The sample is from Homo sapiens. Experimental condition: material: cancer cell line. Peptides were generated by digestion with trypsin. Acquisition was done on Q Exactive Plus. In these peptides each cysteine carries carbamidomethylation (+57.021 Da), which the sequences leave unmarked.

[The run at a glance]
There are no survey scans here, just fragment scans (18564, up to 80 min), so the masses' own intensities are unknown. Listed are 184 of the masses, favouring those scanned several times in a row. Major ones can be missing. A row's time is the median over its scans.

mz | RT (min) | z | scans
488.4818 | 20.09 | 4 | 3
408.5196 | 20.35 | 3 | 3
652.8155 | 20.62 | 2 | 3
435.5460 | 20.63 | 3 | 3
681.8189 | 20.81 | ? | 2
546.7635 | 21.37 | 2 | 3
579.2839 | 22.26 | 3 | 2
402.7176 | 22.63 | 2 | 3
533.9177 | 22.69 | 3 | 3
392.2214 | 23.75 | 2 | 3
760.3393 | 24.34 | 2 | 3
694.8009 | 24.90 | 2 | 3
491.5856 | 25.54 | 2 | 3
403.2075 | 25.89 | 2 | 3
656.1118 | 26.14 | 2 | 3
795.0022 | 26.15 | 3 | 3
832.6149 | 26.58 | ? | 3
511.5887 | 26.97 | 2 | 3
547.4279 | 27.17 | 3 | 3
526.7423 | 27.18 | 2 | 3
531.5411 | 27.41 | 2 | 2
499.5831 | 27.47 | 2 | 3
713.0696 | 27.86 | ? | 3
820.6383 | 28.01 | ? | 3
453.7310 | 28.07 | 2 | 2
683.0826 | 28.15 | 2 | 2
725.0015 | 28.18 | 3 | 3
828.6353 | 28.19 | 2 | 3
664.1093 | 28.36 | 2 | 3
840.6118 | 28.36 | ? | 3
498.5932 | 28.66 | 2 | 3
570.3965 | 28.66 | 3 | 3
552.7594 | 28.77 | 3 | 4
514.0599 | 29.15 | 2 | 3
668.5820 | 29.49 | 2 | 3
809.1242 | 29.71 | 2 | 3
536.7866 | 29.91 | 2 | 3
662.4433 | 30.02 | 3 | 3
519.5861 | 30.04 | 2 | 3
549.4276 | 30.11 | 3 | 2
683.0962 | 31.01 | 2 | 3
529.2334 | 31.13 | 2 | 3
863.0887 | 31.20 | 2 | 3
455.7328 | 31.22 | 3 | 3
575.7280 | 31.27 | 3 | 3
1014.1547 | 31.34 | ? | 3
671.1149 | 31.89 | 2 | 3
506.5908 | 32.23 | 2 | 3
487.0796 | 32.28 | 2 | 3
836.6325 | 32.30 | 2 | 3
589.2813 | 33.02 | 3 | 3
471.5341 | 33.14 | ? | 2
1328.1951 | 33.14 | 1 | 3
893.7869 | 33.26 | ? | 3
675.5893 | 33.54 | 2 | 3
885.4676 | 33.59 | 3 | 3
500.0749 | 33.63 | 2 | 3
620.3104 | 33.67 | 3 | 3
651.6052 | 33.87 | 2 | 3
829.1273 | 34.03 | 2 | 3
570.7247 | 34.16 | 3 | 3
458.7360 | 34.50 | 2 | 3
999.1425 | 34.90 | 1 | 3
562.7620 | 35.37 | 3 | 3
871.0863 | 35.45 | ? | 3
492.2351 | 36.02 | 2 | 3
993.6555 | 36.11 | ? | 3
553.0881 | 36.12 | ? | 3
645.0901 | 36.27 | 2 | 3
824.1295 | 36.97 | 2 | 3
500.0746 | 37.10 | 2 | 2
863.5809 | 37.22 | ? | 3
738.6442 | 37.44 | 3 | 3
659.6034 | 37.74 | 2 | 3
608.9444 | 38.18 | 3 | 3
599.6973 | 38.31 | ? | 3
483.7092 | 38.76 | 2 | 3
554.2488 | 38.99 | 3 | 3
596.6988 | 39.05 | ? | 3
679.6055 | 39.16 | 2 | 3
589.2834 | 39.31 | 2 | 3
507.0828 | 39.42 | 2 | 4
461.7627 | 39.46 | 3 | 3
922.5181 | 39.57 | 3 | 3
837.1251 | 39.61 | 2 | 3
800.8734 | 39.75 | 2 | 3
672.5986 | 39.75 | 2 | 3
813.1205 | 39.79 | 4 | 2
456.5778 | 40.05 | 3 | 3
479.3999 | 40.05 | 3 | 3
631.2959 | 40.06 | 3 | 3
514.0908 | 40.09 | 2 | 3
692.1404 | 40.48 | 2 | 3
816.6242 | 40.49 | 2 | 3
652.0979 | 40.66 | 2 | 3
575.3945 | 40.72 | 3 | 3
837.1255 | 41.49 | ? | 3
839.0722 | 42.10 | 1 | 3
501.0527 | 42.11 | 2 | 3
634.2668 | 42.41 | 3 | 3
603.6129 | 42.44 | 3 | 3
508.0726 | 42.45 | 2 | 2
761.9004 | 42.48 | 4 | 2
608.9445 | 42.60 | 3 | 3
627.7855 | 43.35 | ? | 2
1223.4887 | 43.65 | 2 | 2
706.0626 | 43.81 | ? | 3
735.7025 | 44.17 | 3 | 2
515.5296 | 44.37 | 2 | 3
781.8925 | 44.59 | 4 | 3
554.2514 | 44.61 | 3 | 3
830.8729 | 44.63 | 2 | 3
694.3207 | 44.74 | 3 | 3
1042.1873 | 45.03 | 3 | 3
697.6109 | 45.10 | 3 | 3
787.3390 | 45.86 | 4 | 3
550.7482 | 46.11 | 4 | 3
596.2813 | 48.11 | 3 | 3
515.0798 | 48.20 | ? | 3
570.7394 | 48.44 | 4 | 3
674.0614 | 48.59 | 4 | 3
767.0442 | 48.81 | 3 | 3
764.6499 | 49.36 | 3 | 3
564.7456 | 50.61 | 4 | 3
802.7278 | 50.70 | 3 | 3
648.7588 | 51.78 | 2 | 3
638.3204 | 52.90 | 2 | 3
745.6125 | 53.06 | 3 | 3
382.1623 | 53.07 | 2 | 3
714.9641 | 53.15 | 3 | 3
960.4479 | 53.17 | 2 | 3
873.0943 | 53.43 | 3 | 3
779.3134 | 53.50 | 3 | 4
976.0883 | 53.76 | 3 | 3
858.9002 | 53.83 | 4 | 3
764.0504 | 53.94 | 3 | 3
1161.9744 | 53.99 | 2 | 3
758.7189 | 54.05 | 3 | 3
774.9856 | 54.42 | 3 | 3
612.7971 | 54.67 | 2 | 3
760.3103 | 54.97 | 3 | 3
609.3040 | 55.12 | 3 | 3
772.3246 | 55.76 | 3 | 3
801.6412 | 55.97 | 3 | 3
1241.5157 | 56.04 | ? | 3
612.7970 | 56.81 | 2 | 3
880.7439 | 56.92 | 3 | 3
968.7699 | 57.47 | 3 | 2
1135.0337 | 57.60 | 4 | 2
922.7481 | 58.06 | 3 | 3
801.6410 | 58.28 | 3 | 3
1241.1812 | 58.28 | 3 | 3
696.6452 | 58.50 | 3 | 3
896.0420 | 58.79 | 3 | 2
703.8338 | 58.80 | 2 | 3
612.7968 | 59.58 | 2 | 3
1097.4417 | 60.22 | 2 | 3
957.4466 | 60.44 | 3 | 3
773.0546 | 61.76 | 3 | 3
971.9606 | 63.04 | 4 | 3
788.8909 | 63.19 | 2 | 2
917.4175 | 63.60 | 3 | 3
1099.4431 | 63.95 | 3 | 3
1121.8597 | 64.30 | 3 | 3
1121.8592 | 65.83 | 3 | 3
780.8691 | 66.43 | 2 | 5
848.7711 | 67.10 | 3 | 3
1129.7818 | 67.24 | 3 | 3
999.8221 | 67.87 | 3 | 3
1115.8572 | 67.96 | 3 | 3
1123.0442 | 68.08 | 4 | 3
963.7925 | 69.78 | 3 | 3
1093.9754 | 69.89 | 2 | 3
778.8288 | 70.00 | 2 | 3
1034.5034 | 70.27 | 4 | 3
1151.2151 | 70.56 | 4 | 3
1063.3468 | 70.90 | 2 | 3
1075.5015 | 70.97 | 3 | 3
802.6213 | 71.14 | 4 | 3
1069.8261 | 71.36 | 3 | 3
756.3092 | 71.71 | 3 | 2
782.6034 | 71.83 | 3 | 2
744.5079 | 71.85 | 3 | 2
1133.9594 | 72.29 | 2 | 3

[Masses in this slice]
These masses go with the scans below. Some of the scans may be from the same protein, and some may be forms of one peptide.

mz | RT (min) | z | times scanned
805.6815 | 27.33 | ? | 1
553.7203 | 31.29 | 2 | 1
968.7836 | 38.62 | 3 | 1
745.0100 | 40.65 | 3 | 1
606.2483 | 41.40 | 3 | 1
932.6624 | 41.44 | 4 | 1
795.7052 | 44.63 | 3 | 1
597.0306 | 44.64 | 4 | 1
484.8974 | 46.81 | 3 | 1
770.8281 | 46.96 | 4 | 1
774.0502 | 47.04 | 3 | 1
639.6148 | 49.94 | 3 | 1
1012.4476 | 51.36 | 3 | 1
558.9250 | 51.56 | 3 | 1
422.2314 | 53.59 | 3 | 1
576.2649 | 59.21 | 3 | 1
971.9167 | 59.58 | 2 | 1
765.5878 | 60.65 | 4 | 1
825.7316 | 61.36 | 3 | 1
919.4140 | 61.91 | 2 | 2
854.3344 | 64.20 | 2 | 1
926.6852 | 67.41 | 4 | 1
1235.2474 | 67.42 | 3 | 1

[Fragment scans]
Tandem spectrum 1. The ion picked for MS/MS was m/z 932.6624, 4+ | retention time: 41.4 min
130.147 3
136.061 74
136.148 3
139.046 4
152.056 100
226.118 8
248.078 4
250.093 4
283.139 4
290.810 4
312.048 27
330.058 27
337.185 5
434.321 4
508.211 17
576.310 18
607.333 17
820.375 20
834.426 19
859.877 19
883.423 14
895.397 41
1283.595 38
Peak identities: y5 576.310 | y7 +ED 820.375 | y17++ 859.877 | y18++ +A 895.397 | b3 +GPQ 283.139 | internal-PSDHA 508.211
Candidate sequences:
1) GPQCLPSDHAPLS(ph)PQSSVASSGSGGSEHLEDQTTAR - speculative, 35%
2) GPQCLPS(ph)DHAPLSPQSSVASSGSGGSEHLEDQTTAR - speculative, 10%
3) GPQCLPSDHAPLSPQS(ph)SVASSGSGGSEHLEDQTTAR - speculative, 10%
4) GPQCLPSDHAPLSPQSS(ph)VASSGSGGSEHLEDQTTAR - speculative, 5%
The doubt is over which residue is modified.
From: Protein Smaug homolog 1 (SAMD4A, Q9UPU9), if the peptide is right

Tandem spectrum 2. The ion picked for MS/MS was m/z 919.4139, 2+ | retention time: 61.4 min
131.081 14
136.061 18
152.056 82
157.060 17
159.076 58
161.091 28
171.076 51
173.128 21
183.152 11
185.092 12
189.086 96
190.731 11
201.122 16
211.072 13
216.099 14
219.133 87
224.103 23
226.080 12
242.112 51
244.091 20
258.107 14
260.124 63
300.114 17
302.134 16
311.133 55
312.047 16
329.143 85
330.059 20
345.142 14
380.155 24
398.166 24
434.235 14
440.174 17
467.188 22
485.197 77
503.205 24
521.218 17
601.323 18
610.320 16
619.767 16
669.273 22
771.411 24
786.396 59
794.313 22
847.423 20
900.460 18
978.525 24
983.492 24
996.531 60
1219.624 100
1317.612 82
Peak identities: y2 +SL 219.133 | y7 786.396 | y9 +PL 996.531 | y12 +PGS(ph) 1317.612 | b2 +SA 159.076 | b3 +T 260.124 | b6 +SSS 521.218 | y2-H2O 201.122 | y9-H2O 978.525 | y12-H3PO4 1219.624 | y12-H3PO4++ 610.320 | b3-H2O 242.112 | b4-H2O 329.143 | b6-H2O 503.205 | a2 131.081 | internal-TS-CO 161.091 | internal-TS-H2O 171.076 | internal-SP 185.092 | internal-TS 189.086 | internal-PGS(ph)PLH 669.273
Candidate sequences:
1) SATSSSPGS(ph)PLHSLETSL - good, 85%
From: Plasma membrane calcium-transporting ATPase 1 (ATP2B1, P20020) (or a close relative)

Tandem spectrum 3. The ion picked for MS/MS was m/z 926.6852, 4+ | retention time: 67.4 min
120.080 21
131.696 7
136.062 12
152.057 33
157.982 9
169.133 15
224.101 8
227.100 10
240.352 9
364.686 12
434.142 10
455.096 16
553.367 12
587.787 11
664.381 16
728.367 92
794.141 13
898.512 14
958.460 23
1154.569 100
Peak identities: y6 728.367 | y6++ 364.686 | y8 +TE 958.460 | y10 +PV 1154.569 | b11-H3PO4++ 587.787 | internal-PE 227.100 | immonium F 120.080
Candidate sequences:
1) S(ph)LPVHTSPQNMLM(ox)FQQPEFQLPVTEPDINNR - speculative, 30%
2) SLPVHTS(ph)PQNM(ox)LMFQQPEFQLPVTEPDINNR - speculative, 20%
3) S(ph)LPVHTSPQNM(ox)LMFQQPEFQLPVTEPDINNR - speculative, 5%
The doubt is over which residue is modified.
From: Protein Smaug homolog 1 (SAMD4A, Q9UPU9), if the peptide is right

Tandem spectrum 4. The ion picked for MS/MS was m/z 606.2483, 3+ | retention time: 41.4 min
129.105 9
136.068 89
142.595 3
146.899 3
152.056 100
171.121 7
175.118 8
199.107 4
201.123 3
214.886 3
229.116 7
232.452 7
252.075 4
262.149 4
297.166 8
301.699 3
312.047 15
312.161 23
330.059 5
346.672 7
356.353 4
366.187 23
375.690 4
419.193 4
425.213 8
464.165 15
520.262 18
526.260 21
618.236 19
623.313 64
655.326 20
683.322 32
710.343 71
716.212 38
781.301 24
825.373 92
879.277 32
Peak identities: y1 +R 175.118 | y2 +S 262.149 | y3 +Y 425.213 | y4 +T 526.260 | y5 +P 623.313 | y5++ 312.161 | y6 +S 710.343 | y7 +D 825.373 | b6 716.212 | b7 +Y 879.277 | y6-H2O++ 346.672 | b3-H3PO4 297.166 | b4-H3PO4 464.165 | b6-H3PO4 618.236 | b7-H3PO4 781.301 | internal-PT 199.107 | internal-ID-CO 201.123 | internal-ID 229.116
Candidate sequences:
1) RAS(ph)S(ph)PGYIDSPTYSR - firm, 99%
From: Actin-binding LIM protein 3 (ABLIM3, O94929)

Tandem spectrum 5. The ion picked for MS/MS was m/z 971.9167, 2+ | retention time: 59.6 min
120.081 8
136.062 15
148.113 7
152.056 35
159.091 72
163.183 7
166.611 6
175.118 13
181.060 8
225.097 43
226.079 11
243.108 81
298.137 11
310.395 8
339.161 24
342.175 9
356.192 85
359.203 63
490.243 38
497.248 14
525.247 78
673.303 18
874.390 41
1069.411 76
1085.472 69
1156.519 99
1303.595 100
Peak identities: y1 +R 175.118 | y3 +PS 359.203 | y4 +M 490.243 | y10 1069.411 | b2 +QN 243.108 | b3 +L 356.192 | y3-NH3 342.175 | y6-H3PO4 673.303 | y9-H3PO4 874.390 | y11-H3PO4 1085.472 | y12-H3PO4 1156.519 | b2-H2O 225.097 | b2-NH3 226.079 | b3-NH3 339.161 | b4-NH3 525.247 | immonium F 120.081 | immonium W 159.091
Candidate sequences:
1) QNLWFANPGGSNS(ph)MPSR - fair, 80%
2) QNLWFANPGGS(ph)NSMPSR - speculative, 20%
The doubt is over which residue is modified.
From: Protein Smaug homolog 1 (SAMD4A, Q9UPU9)

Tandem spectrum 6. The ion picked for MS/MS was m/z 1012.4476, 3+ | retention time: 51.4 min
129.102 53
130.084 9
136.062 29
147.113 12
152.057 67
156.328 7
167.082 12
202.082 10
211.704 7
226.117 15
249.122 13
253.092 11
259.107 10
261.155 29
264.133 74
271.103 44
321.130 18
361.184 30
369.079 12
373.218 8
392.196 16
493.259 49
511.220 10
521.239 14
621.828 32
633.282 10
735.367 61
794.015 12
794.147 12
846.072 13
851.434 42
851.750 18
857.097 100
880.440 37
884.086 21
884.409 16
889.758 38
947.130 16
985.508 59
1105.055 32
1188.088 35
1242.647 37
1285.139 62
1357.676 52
Peak identities: y1 +K 147.113 | y2 +N 261.155 | y3 +M 392.196 | y4 +E 521.239 | y6 +TI 735.367 | y8 +HL 985.508 | y8++ 493.259 | y11 +SGI 1242.647 | y11++ 621.828 | y12 +D 1357.676 | y20++ 1105.055 | y24+++ 889.758 | b2 +NS 202.082 | b3 +S(ph) 369.079 | y1-H2O 129.102 | y1-NH3 130.084 | y22-H3PO4++ 1188.088 | y24-H3PO4++ 1285.139 | b3-H3PO4 271.103
Candidate sequences:
1) NSS(ph)PPPS(ph)PNKNNNAVDSGIHLTIEMNK - good, 85%
2) NS(ph)SPPPS(ph)PNKNNNAVDSGIHLTIEMNK - speculative, 5%
The doubt is over which residue is modified.
From: Plasma membrane calcium-transporting ATPase 1 (ATP2B1, P20020)

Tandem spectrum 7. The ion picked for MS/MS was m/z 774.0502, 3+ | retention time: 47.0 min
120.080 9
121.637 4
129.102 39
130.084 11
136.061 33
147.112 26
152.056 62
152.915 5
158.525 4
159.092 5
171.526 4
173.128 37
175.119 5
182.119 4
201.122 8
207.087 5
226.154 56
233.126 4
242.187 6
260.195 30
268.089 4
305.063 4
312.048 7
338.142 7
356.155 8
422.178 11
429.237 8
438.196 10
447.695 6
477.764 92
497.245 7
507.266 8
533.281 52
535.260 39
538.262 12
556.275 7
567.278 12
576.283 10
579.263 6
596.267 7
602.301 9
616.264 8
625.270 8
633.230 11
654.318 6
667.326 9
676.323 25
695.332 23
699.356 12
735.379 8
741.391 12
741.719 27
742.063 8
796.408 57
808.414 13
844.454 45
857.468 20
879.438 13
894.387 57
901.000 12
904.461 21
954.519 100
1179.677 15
Peak identities: y1 +K 147.112 | y2 +I 260.195 | y8 857.468 | y8++ 429.237 | y9 +P 954.519 | y9++ 477.764 | y11 +PK 1179.677 | y15++ 844.454 | y16++ +L 901.000 | b5 633.230 | y1-H2O 129.102 | y1-NH3 130.084 | y2-H2O 242.187 | b4-H3PO4 422.178 | b5-H3PO4 535.260 | precursor-H3PO4+++ 741.391 | internal-PPQD 438.196 | internal-PPQDSA 596.267 | immonium F 120.080 | precursor-H3PO4+++ isotope 741.719
Candidate sequences:
1) S(ph)QSHLPYFTPKPPQDSAVIK - tentative, 60%
2) SQS(ph)HLPYFTPKPPQDSAVIK - speculative, 30%
The doubt is over which residue is modified.
From: Isoform 2 of Pleckstrin homology domain-containing family A member 1 (PLEKHA1, Q9HB21-2) (or a close relative)

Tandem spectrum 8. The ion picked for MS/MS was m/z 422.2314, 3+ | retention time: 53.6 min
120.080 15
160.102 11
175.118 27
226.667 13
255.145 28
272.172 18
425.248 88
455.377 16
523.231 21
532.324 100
Peak identities: y1 +R 175.118 | y2 +P 272.172 | y4 +FL 532.324 | b4 523.231 | y2-NH3 255.145 | b4-H3PO4 425.248 | immonium F 120.080
Candidate sequences:
1) KS(ph)NLPIFLPR - good, 90%
From: Melanophilin (MLPH, Q9BV36)

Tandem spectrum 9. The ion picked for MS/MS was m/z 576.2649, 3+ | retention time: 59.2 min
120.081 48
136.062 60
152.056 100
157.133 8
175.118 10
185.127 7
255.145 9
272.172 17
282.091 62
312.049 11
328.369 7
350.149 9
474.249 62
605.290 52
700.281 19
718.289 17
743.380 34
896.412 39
Peak identities: y1 +R 175.118 | y2 +P 272.172 | y4 +AM 474.249 | y5 +M 605.290 | y8 +GSF 896.412 | b7 718.289 | y2-NH3 255.145 | b7-H2O 700.281 | immonium F 120.081
Candidate sequences:
1) HS(ph)VIGGSLGSFMAMPR - good, 90%
From: Cyclin-dependent kinase 17 (CDK17, Q00537)

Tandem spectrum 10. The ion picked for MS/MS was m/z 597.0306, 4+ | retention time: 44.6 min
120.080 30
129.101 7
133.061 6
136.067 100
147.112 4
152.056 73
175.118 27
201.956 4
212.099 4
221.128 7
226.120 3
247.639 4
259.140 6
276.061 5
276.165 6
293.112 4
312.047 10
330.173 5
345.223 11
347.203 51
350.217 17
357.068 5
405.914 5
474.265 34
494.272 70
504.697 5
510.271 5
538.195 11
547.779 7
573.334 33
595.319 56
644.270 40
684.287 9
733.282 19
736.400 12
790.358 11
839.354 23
Peak identities: y1 +R 175.118 | y2 +T 276.165 | y3 +A 347.203 | y5 +TF 595.319 | b3 +LVH 350.217 | b5 +SG 494.272 | b5++ 247.639 | b16++ 839.354 | y2-NH3 259.140 | y3-NH3 330.173 | b12-H2O++ 644.270 | immonium F 120.080
Candidate sequences:
1) LVHSGSGCRS(ph)PSLGSDLTFATR - tentative, 40%
2) LVHSGSGCRSPS(ph)LGSDLTFATR - speculative, 15%
3) LVHSGS(ph)GCRSPSLGSDLTFATR - speculative, 10%
4) LVHS(ph)GSGCRSPSLGSDLTFATR - speculative, 10%
The doubt is over which residue is modified.
From: Beta-2-syntrophin (SNTB2, Q13425), if the peptide is right

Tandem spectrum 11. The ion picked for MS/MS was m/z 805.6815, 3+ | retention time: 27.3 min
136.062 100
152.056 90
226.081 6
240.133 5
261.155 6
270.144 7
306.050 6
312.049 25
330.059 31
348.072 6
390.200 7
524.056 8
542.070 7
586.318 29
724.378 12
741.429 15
Peak identities: y2 +NK 261.155 | y3 +E 390.200 | y5 +PV 586.318 | b3-H3PO4 270.144
Candidate sequences:
1) S(ph)TVTGERQSGDGQESTEPVENK - speculative, 20%
2) STVTGERQSGDGQES(ph)TEPVENK - speculative, 10%
3) STVTGERQS(ph)GDGQESTEPVENK - speculative, 10%
4) ST(ph)VTGERQSGDGQESTEPVENK - speculative, 10%
The doubt is over which residue is modified.
From: Protein CASC3 (CASC3, O15234), if the peptide is right

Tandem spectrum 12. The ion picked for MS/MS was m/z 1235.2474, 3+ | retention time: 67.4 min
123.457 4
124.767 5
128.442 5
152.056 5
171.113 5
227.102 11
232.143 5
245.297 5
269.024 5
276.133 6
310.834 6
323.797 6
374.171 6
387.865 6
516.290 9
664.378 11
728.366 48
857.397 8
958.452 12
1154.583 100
Peak identities: y4 516.290 | y6 +PD 728.366 | y7 +E 857.397 | y8 +T 958.452 | y10 +PV 1154.583 | internal-PE 227.102 | internal-FQ 276.133 | internal-PEF 374.171
Candidate sequences:
1) SLPVHTS(ph)PQNM(ox)LMFQQPEFQLPVTEPDINNR - speculative, 35%
2) S(ph)LPVHTSPQNM(ox)LMFQQPEFQLPVTEPDINNR - speculative, 10%
3) S(ph)LPVHTSPQNMLM(ox)FQQPEFQLPVTEPDINNR - speculative, 10%
4) SLPVHT(ph)SPQNM(ox)LMFQQPEFQLPVTEPDINNR - speculative, 5%
The doubt is over which residue is modified.
From: Protein Smaug homolog 1 (SAMD4A, Q9UPU9), if the peptide is right

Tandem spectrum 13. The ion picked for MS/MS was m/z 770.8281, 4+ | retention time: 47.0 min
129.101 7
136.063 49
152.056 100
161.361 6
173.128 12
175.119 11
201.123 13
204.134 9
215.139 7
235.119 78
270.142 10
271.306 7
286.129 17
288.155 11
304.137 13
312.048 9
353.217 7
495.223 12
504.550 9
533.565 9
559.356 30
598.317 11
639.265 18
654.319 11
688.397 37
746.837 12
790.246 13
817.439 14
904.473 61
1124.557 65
Peak identities: y1 +R 175.119 | y5 559.356 | y6 +E 688.397 | y7 +E 817.439 | y8 +S 904.473 | y10 +GY 1124.557 | b2 +HP 235.119 | b3-H3PO4 304.137 | internal-SL-CO 173.128 | internal-SL 201.123
Candidate sequences:
1) HPS(ph)PQS(ph)PDRGVPGHSMEGYSEEASLLR - fair, 65%
2) HPS(ph)PQSPDRGVPGHS(ph)MEGYSEEASLLR - speculative, 15%
3) HPSPQS(ph)PDRGVPGHS(ph)MEGYSEEASLLR - speculative, 5%
The doubt is over which residue is modified.
From: Synaptopodin (SYNPO, Q8N3V7)

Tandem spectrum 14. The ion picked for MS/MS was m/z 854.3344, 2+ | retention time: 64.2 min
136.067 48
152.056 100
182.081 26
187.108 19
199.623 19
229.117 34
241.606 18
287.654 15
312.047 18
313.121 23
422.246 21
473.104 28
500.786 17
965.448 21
Peak identities: y1 +Y 182.081 | y2 +M 313.121 | b2 +DL 229.117
Candidate sequences:
1) DLSSS(ph)PPGPYGQEMY - tentative, 40%
2) DLSS(ph)SPPGPYGQEMY - speculative, 10%
3) DLSSSPPGPY(ph)GQEMY - speculative, 5%
4) DLS(ph)SSPPGPYGQEMY - speculative, 5%
The doubt is over which residue is modified.
From: 5'-AMP-activated protein kinase subunit beta-2 (PRKAB2, O43741), if the peptide is right

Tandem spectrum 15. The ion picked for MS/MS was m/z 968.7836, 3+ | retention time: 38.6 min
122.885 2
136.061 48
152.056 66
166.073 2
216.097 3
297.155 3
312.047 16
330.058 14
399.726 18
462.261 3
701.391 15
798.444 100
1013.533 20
Peak identities: y4 462.261 | y7 +PAA 701.391 | y8 +P 798.444 | y8++ 399.726 | y10 +SQ 1013.533 | internal-QS 216.097 | internal-PAQ 297.155
Candidate sequences:
1) TKDQPDGSSLS(ph)PAQSPSQSQPPAASSLR - speculative, 20%
2) TKDQPDGSSLSPAQS(ph)PSQSQPPAASSLR - speculative, 20%
3) T(ph)KDQPDGSSLSPAQSPSQSQPPAASSLR - speculative, 5%
The doubt is over which residue is modified.
From: Myosin phosphatase Rho-interacting protein (MPRIP, Q6WCQ1), if the peptide is right

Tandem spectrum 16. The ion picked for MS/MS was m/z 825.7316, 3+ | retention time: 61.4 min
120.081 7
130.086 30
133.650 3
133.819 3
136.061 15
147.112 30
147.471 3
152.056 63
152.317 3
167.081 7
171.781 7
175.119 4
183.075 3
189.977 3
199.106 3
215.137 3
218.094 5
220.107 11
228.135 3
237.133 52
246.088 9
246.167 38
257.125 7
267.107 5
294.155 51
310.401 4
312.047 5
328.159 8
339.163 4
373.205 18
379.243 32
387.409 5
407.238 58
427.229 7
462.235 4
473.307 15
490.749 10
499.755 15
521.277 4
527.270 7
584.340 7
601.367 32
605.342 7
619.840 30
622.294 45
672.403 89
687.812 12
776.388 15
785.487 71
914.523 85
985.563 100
Peak identities: y1 +K 147.112 | y4 +QVV 473.307 | y5 +Q 601.367 | y6 +A 672.403 | y7 +L 785.487 | y8 +E 914.523 | y9 +A 985.563 | b2 +VH 237.133 | b3 +G 294.155 | b4 +L 407.238 | b6 +PT 605.342 | y1-NH3 130.086 | y5-NH3 584.340 | a4 379.243 | internal-PT 199.106 | internal-MN-CO 218.094 | internal-QV 228.135 | internal-MN 246.088 | internal-QQ 257.125 | internal-AQQ 328.159 | internal-AQQV 427.229
Candidate sequences:
1) VHGLPTTS(ph)PSGMNMAELAQQVVK - tentative, 50%
2) VHGLPTTSPS(ph)GMNMAELAQQVVK - speculative, 30%
3) VHGLPTT(ph)SPSGMNMAELAQQVVK - speculative, 15%
The doubt is over which residue is modified.
From: Transcription factor EB (TFEB, P19484)

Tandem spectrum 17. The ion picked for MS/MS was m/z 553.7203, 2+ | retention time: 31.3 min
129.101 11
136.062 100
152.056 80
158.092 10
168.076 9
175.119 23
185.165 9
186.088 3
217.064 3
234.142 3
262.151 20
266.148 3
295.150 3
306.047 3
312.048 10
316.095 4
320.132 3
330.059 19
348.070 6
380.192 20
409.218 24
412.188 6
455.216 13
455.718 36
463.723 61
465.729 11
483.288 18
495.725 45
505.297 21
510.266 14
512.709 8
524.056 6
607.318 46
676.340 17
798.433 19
Peak identities: y1 +R 175.119 | y2 +S 262.151 | y3 +F 409.218 | y4 +T 510.266 | y5 +P 607.318 | b2 +QG 186.088 | y6-H3PO4 676.340 | y7-H3PO4++ 412.188 | b2-H2O 168.076 | b3-NH3 316.095 | a2 158.092
Candidate sequences:
1) QGM(ox)S(ph)PTFSR - firm, 99%
From: Actin-binding LIM protein 3 (ABLIM3, O94929)

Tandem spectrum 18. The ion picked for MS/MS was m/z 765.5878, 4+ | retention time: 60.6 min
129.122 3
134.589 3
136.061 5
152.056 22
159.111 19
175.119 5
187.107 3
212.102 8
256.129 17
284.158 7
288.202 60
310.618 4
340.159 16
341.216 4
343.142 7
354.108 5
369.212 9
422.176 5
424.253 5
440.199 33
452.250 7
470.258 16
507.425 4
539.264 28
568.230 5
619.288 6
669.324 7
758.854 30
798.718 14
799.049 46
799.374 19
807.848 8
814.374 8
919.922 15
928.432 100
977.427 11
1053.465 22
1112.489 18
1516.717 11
Peak identities: y1 +R 175.119 | y2 +L 288.202 | y5 +HED 669.324 | y13++ 807.848 | y16++ +PNQ 977.427 | b2 +SV 187.107 | b3 +S(ph) 354.108 | b5 +LT 568.230 | b20++ 1112.489 | y13-H3PO4 1516.717 | y13-H3PO4++ 758.854 | y16-H3PO4++ 928.432 | b3-H3PO4 256.129 | b4-H3PO4 369.212 | b5-H3PO4 470.258 | a2 159.111 | internal-PN 212.102 | internal-PNQ 340.159 | internal-PMN 343.142 | internal-PPMNV 539.264
Candidate sequences:
1) SVS(ph)LTPPMNVPNQPLGHGWMS(ph)HEDLR - fair, 65%
2) S(ph)VSLTPPMNVPNQPLGHGWMS(ph)HEDLR - speculative, 10%
3) SVSLT(ph)PPMNVPNQPLGHGWMS(ph)HEDLR - speculative, 10%
The doubt is over which residue is modified.
From: Protein Smaug homolog 1 (SAMD4A, Q9UPU9)

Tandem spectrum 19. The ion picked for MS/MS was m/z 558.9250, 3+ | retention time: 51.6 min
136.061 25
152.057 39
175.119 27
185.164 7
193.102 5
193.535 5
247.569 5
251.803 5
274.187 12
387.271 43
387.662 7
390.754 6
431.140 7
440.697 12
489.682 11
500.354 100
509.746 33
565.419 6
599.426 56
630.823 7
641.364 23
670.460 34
Peak identities: y1 +R 175.119 | y2 +V 274.187 | y3 +L 387.271 | y4 +L 500.354 | y5 +V 599.426 | y6 +A 670.460 | y11-H3PO4++ 641.364 | b8-H3PO4++ 489.682
Candidate sequences:
1) S(ph)QS(ph)REEQAVLLVR - firm, 99%
From: GAS2-like protein 1 (GAS2L1, Q99501)

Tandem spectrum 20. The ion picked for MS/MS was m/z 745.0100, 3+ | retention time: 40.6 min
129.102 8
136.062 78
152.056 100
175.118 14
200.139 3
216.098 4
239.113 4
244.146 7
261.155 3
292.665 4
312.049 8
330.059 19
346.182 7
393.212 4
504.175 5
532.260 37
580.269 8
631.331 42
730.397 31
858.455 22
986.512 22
Peak identities: y1 +R 175.118 | y3 +GN 346.182 | y4 +W 532.260 | y5 +V 631.331 | y6 +V 730.397 | y7 +Q 858.455 | y8 +Q 986.512 | internal-TN 216.098
Candidate sequences:
1) HKS(ph)DNETNLQQQVVWGNR - tentative, 55%
2) HKSDNET(ph)NLQQQVVWGNR - speculative, 35%
The doubt is over which residue is modified.
From: C-myc promoter-binding protein (DENND4A, Q7Z401)

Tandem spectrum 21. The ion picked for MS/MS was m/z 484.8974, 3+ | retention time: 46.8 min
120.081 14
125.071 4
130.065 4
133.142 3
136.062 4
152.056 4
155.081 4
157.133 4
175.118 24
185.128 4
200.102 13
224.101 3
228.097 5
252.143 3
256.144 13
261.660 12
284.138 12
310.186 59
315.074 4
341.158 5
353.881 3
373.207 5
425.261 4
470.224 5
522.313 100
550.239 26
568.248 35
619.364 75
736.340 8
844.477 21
Peak identities: y1 +R 175.118 | y3 +LH 425.261 | y4 +P 522.313 | y4++ 261.660 | y5 +P 619.364 | y5++ 310.186 | y8 +GPA 844.477 | b3-H3PO4 228.097 | b6-H3PO4 568.248 | b8-H3PO4 736.340 | internal-GP 155.081 | internal-PW-CO 256.144 | internal-PW 284.138 | internal-PWG 341.158
Candidate sequences:
1) GST(ph)PWGPAPPLHR - tentative, 60%
2) GS(ph)TPWGPAPPLHR - tentative, 40%
The doubt is over which residue is modified.
From: GTP-binding protein RAD (RRAD, P55042)

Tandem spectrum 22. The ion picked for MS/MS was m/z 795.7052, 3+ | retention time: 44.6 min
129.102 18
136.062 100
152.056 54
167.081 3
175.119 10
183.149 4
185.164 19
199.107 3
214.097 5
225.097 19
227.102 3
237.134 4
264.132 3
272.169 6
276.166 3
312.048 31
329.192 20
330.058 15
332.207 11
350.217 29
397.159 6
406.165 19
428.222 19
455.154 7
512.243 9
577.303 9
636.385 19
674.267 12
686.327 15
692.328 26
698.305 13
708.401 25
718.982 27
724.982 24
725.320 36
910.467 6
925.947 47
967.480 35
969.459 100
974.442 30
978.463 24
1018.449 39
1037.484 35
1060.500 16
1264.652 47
Peak identities: y1 +R 175.119 | y2 +T 276.166 | y6 708.401 | y8 +SD 910.467 | y9 +G 967.480 | y12 +PSL 1264.652 | y19++ 1018.449 | y20+++ +H 724.982 | b3 +LVH 350.217 | y3-H2O 329.192 | y5-H2O 577.303 | y18-H3PO4++ 925.947 | y19-H3PO4++ 969.459 | b3-H2O 332.207 | b10-H3PO4++ 512.243 | a2 185.164 | internal-HS 225.097 | internal-VH 237.134 | y20+++ isotope 725.320
Candidate sequences:
1) LVHSGSGCRS(ph)PSLGSDLTFATR - fair, 75%
2) LVHSGS(ph)GCRSPSLGSDLTFATR - speculative, 15%
The doubt is over which residue is modified.
From: Beta-2-syntrophin (SNTB2, Q13425)

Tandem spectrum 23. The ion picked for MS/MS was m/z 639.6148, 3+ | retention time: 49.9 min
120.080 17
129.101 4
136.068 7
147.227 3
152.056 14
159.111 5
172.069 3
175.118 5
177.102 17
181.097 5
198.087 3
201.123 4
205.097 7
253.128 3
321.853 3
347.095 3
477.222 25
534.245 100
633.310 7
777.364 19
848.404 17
Peak identities: y1 +R 175.118 | y5 477.222 | y6 +G 534.245 | y7 +V 633.310 | y9 +GS 777.364 | y10 +A 848.404 | b2 +GF 205.097 | a2 177.102 | internal-GGG 172.069 | immonium F 120.080
Candidate sequences:
1) GFGQSNS(ph)LPTAGSVGGGMGR - fair, 65%
2) GFGQS(ph)NSLPTAGSVGGGMGR - speculative, 20%
The doubt is over which residue is modified.
From: Protein Smaug homolog 1 (SAMD4A, Q9UPU9)

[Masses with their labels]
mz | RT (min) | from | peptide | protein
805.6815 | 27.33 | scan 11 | S(ph)TVTGERQSGDGQESTEPVENK (only a guess) | CASC3, if the peptide is right
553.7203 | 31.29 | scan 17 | QGM(ox)S(ph)PTFSR | ABLIM3
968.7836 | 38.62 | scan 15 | TKDQPDGSSLS(ph)PAQSPSQSQPPAASSLR (only a guess) | MPRIP, if the peptide is right
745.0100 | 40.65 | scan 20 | HKS(ph)DNETNLQQQVVWGNR (site uncertain) | DENND4A
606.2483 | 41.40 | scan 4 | RAS(ph)S(ph)PGYIDSPTYSR | ABLIM3
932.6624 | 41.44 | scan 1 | GPQCLPSDHAPLS(ph)PQSSVASSGSGGSEHLEDQTTAR (only a guess) | SAMD4A, if the peptide is right
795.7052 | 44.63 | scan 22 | LVHSGSGCRS(ph)PSLGSDLTFATR (site uncertain) | SNTB2
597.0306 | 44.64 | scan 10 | LVHSGSGCRS(ph)PSLGSDLTFATR (only a guess) | SNTB2, if the peptide is right
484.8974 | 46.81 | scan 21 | GST(ph)PWGPAPPLHR (site uncertain) | RRAD
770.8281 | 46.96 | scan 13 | HPS(ph)PQS(ph)PDRGVPGHSMEGYSEEASLLR (site uncertain) | SYNPO
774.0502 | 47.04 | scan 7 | S(ph)QSHLPYFTPKPPQDSAVIK (site uncertain) | PLEKHA1 (or a close relative)
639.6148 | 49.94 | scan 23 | GFGQSNS(ph)LPTAGSVGGGMGR (site uncertain) | SAMD4A
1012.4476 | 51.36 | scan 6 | NSS(ph)PPPS(ph)PNKNNNAVDSGIHLTIEMNK (site uncertain) | ATP2B1
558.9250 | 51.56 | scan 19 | S(ph)QS(ph)REEQAVLLVR | GAS2L1
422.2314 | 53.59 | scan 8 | KS(ph)NLPIFLPR | MLPH
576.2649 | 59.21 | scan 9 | HS(ph)VIGGSLGSFMAMPR | CDK17
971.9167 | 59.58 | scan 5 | QNLWFANPGGSNS(ph)MPSR (site uncertain) | SAMD4A
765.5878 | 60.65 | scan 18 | SVS(ph)LTPPMNVPNQPLGHGWMS(ph)HEDLR (site uncertain) | SAMD4A
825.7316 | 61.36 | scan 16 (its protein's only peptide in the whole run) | VHGLPTTS(ph)PSGMNMAELAQQVVK (site uncertain) | TFEB (rests on one peptide)
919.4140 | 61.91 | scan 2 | SATSSSPGS(ph)PLHSLETSL | ATP2B1 (or a close relative)
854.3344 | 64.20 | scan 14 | DLSSS(ph)PPGPYGQEMY (only a guess) | PRKAB2, if the peptide is right
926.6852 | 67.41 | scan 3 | S(ph)LPVHTSPQNMLM(ox)FQQPEFQLPVTEPDINNR (only a guess) | SAMD4A, if the peptide is right
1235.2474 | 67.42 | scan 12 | SLPVHTS(ph)PQNM(ox)LMFQQPEFQLPVTEPDINNR (only a guess) | SAMD4A, if the peptide is right

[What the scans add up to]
- Scans 2 and 6: 2 peptides of Plasma membrane calcium-transporting ATPase 1 (ATP2B1, P20020). These scans cover residues 1176-1220 of its 1220 residues. 1 of the peptides could also come from a close relative.
- Scans 4 and 17: 2 peptides of Actin-binding LIM protein 3 (ABLIM3, O94929). These scans cover residues 370-393 of its 683 residues.
- Scans 5, 18 and 23: 3 peptides of Protein Smaug homolog 1 (SAMD4A, Q9UPU9). These scans cover residues 252-277, 574-593 and 639-655 of its 718 residues. Scans 1, 3 and 12 may belong here too.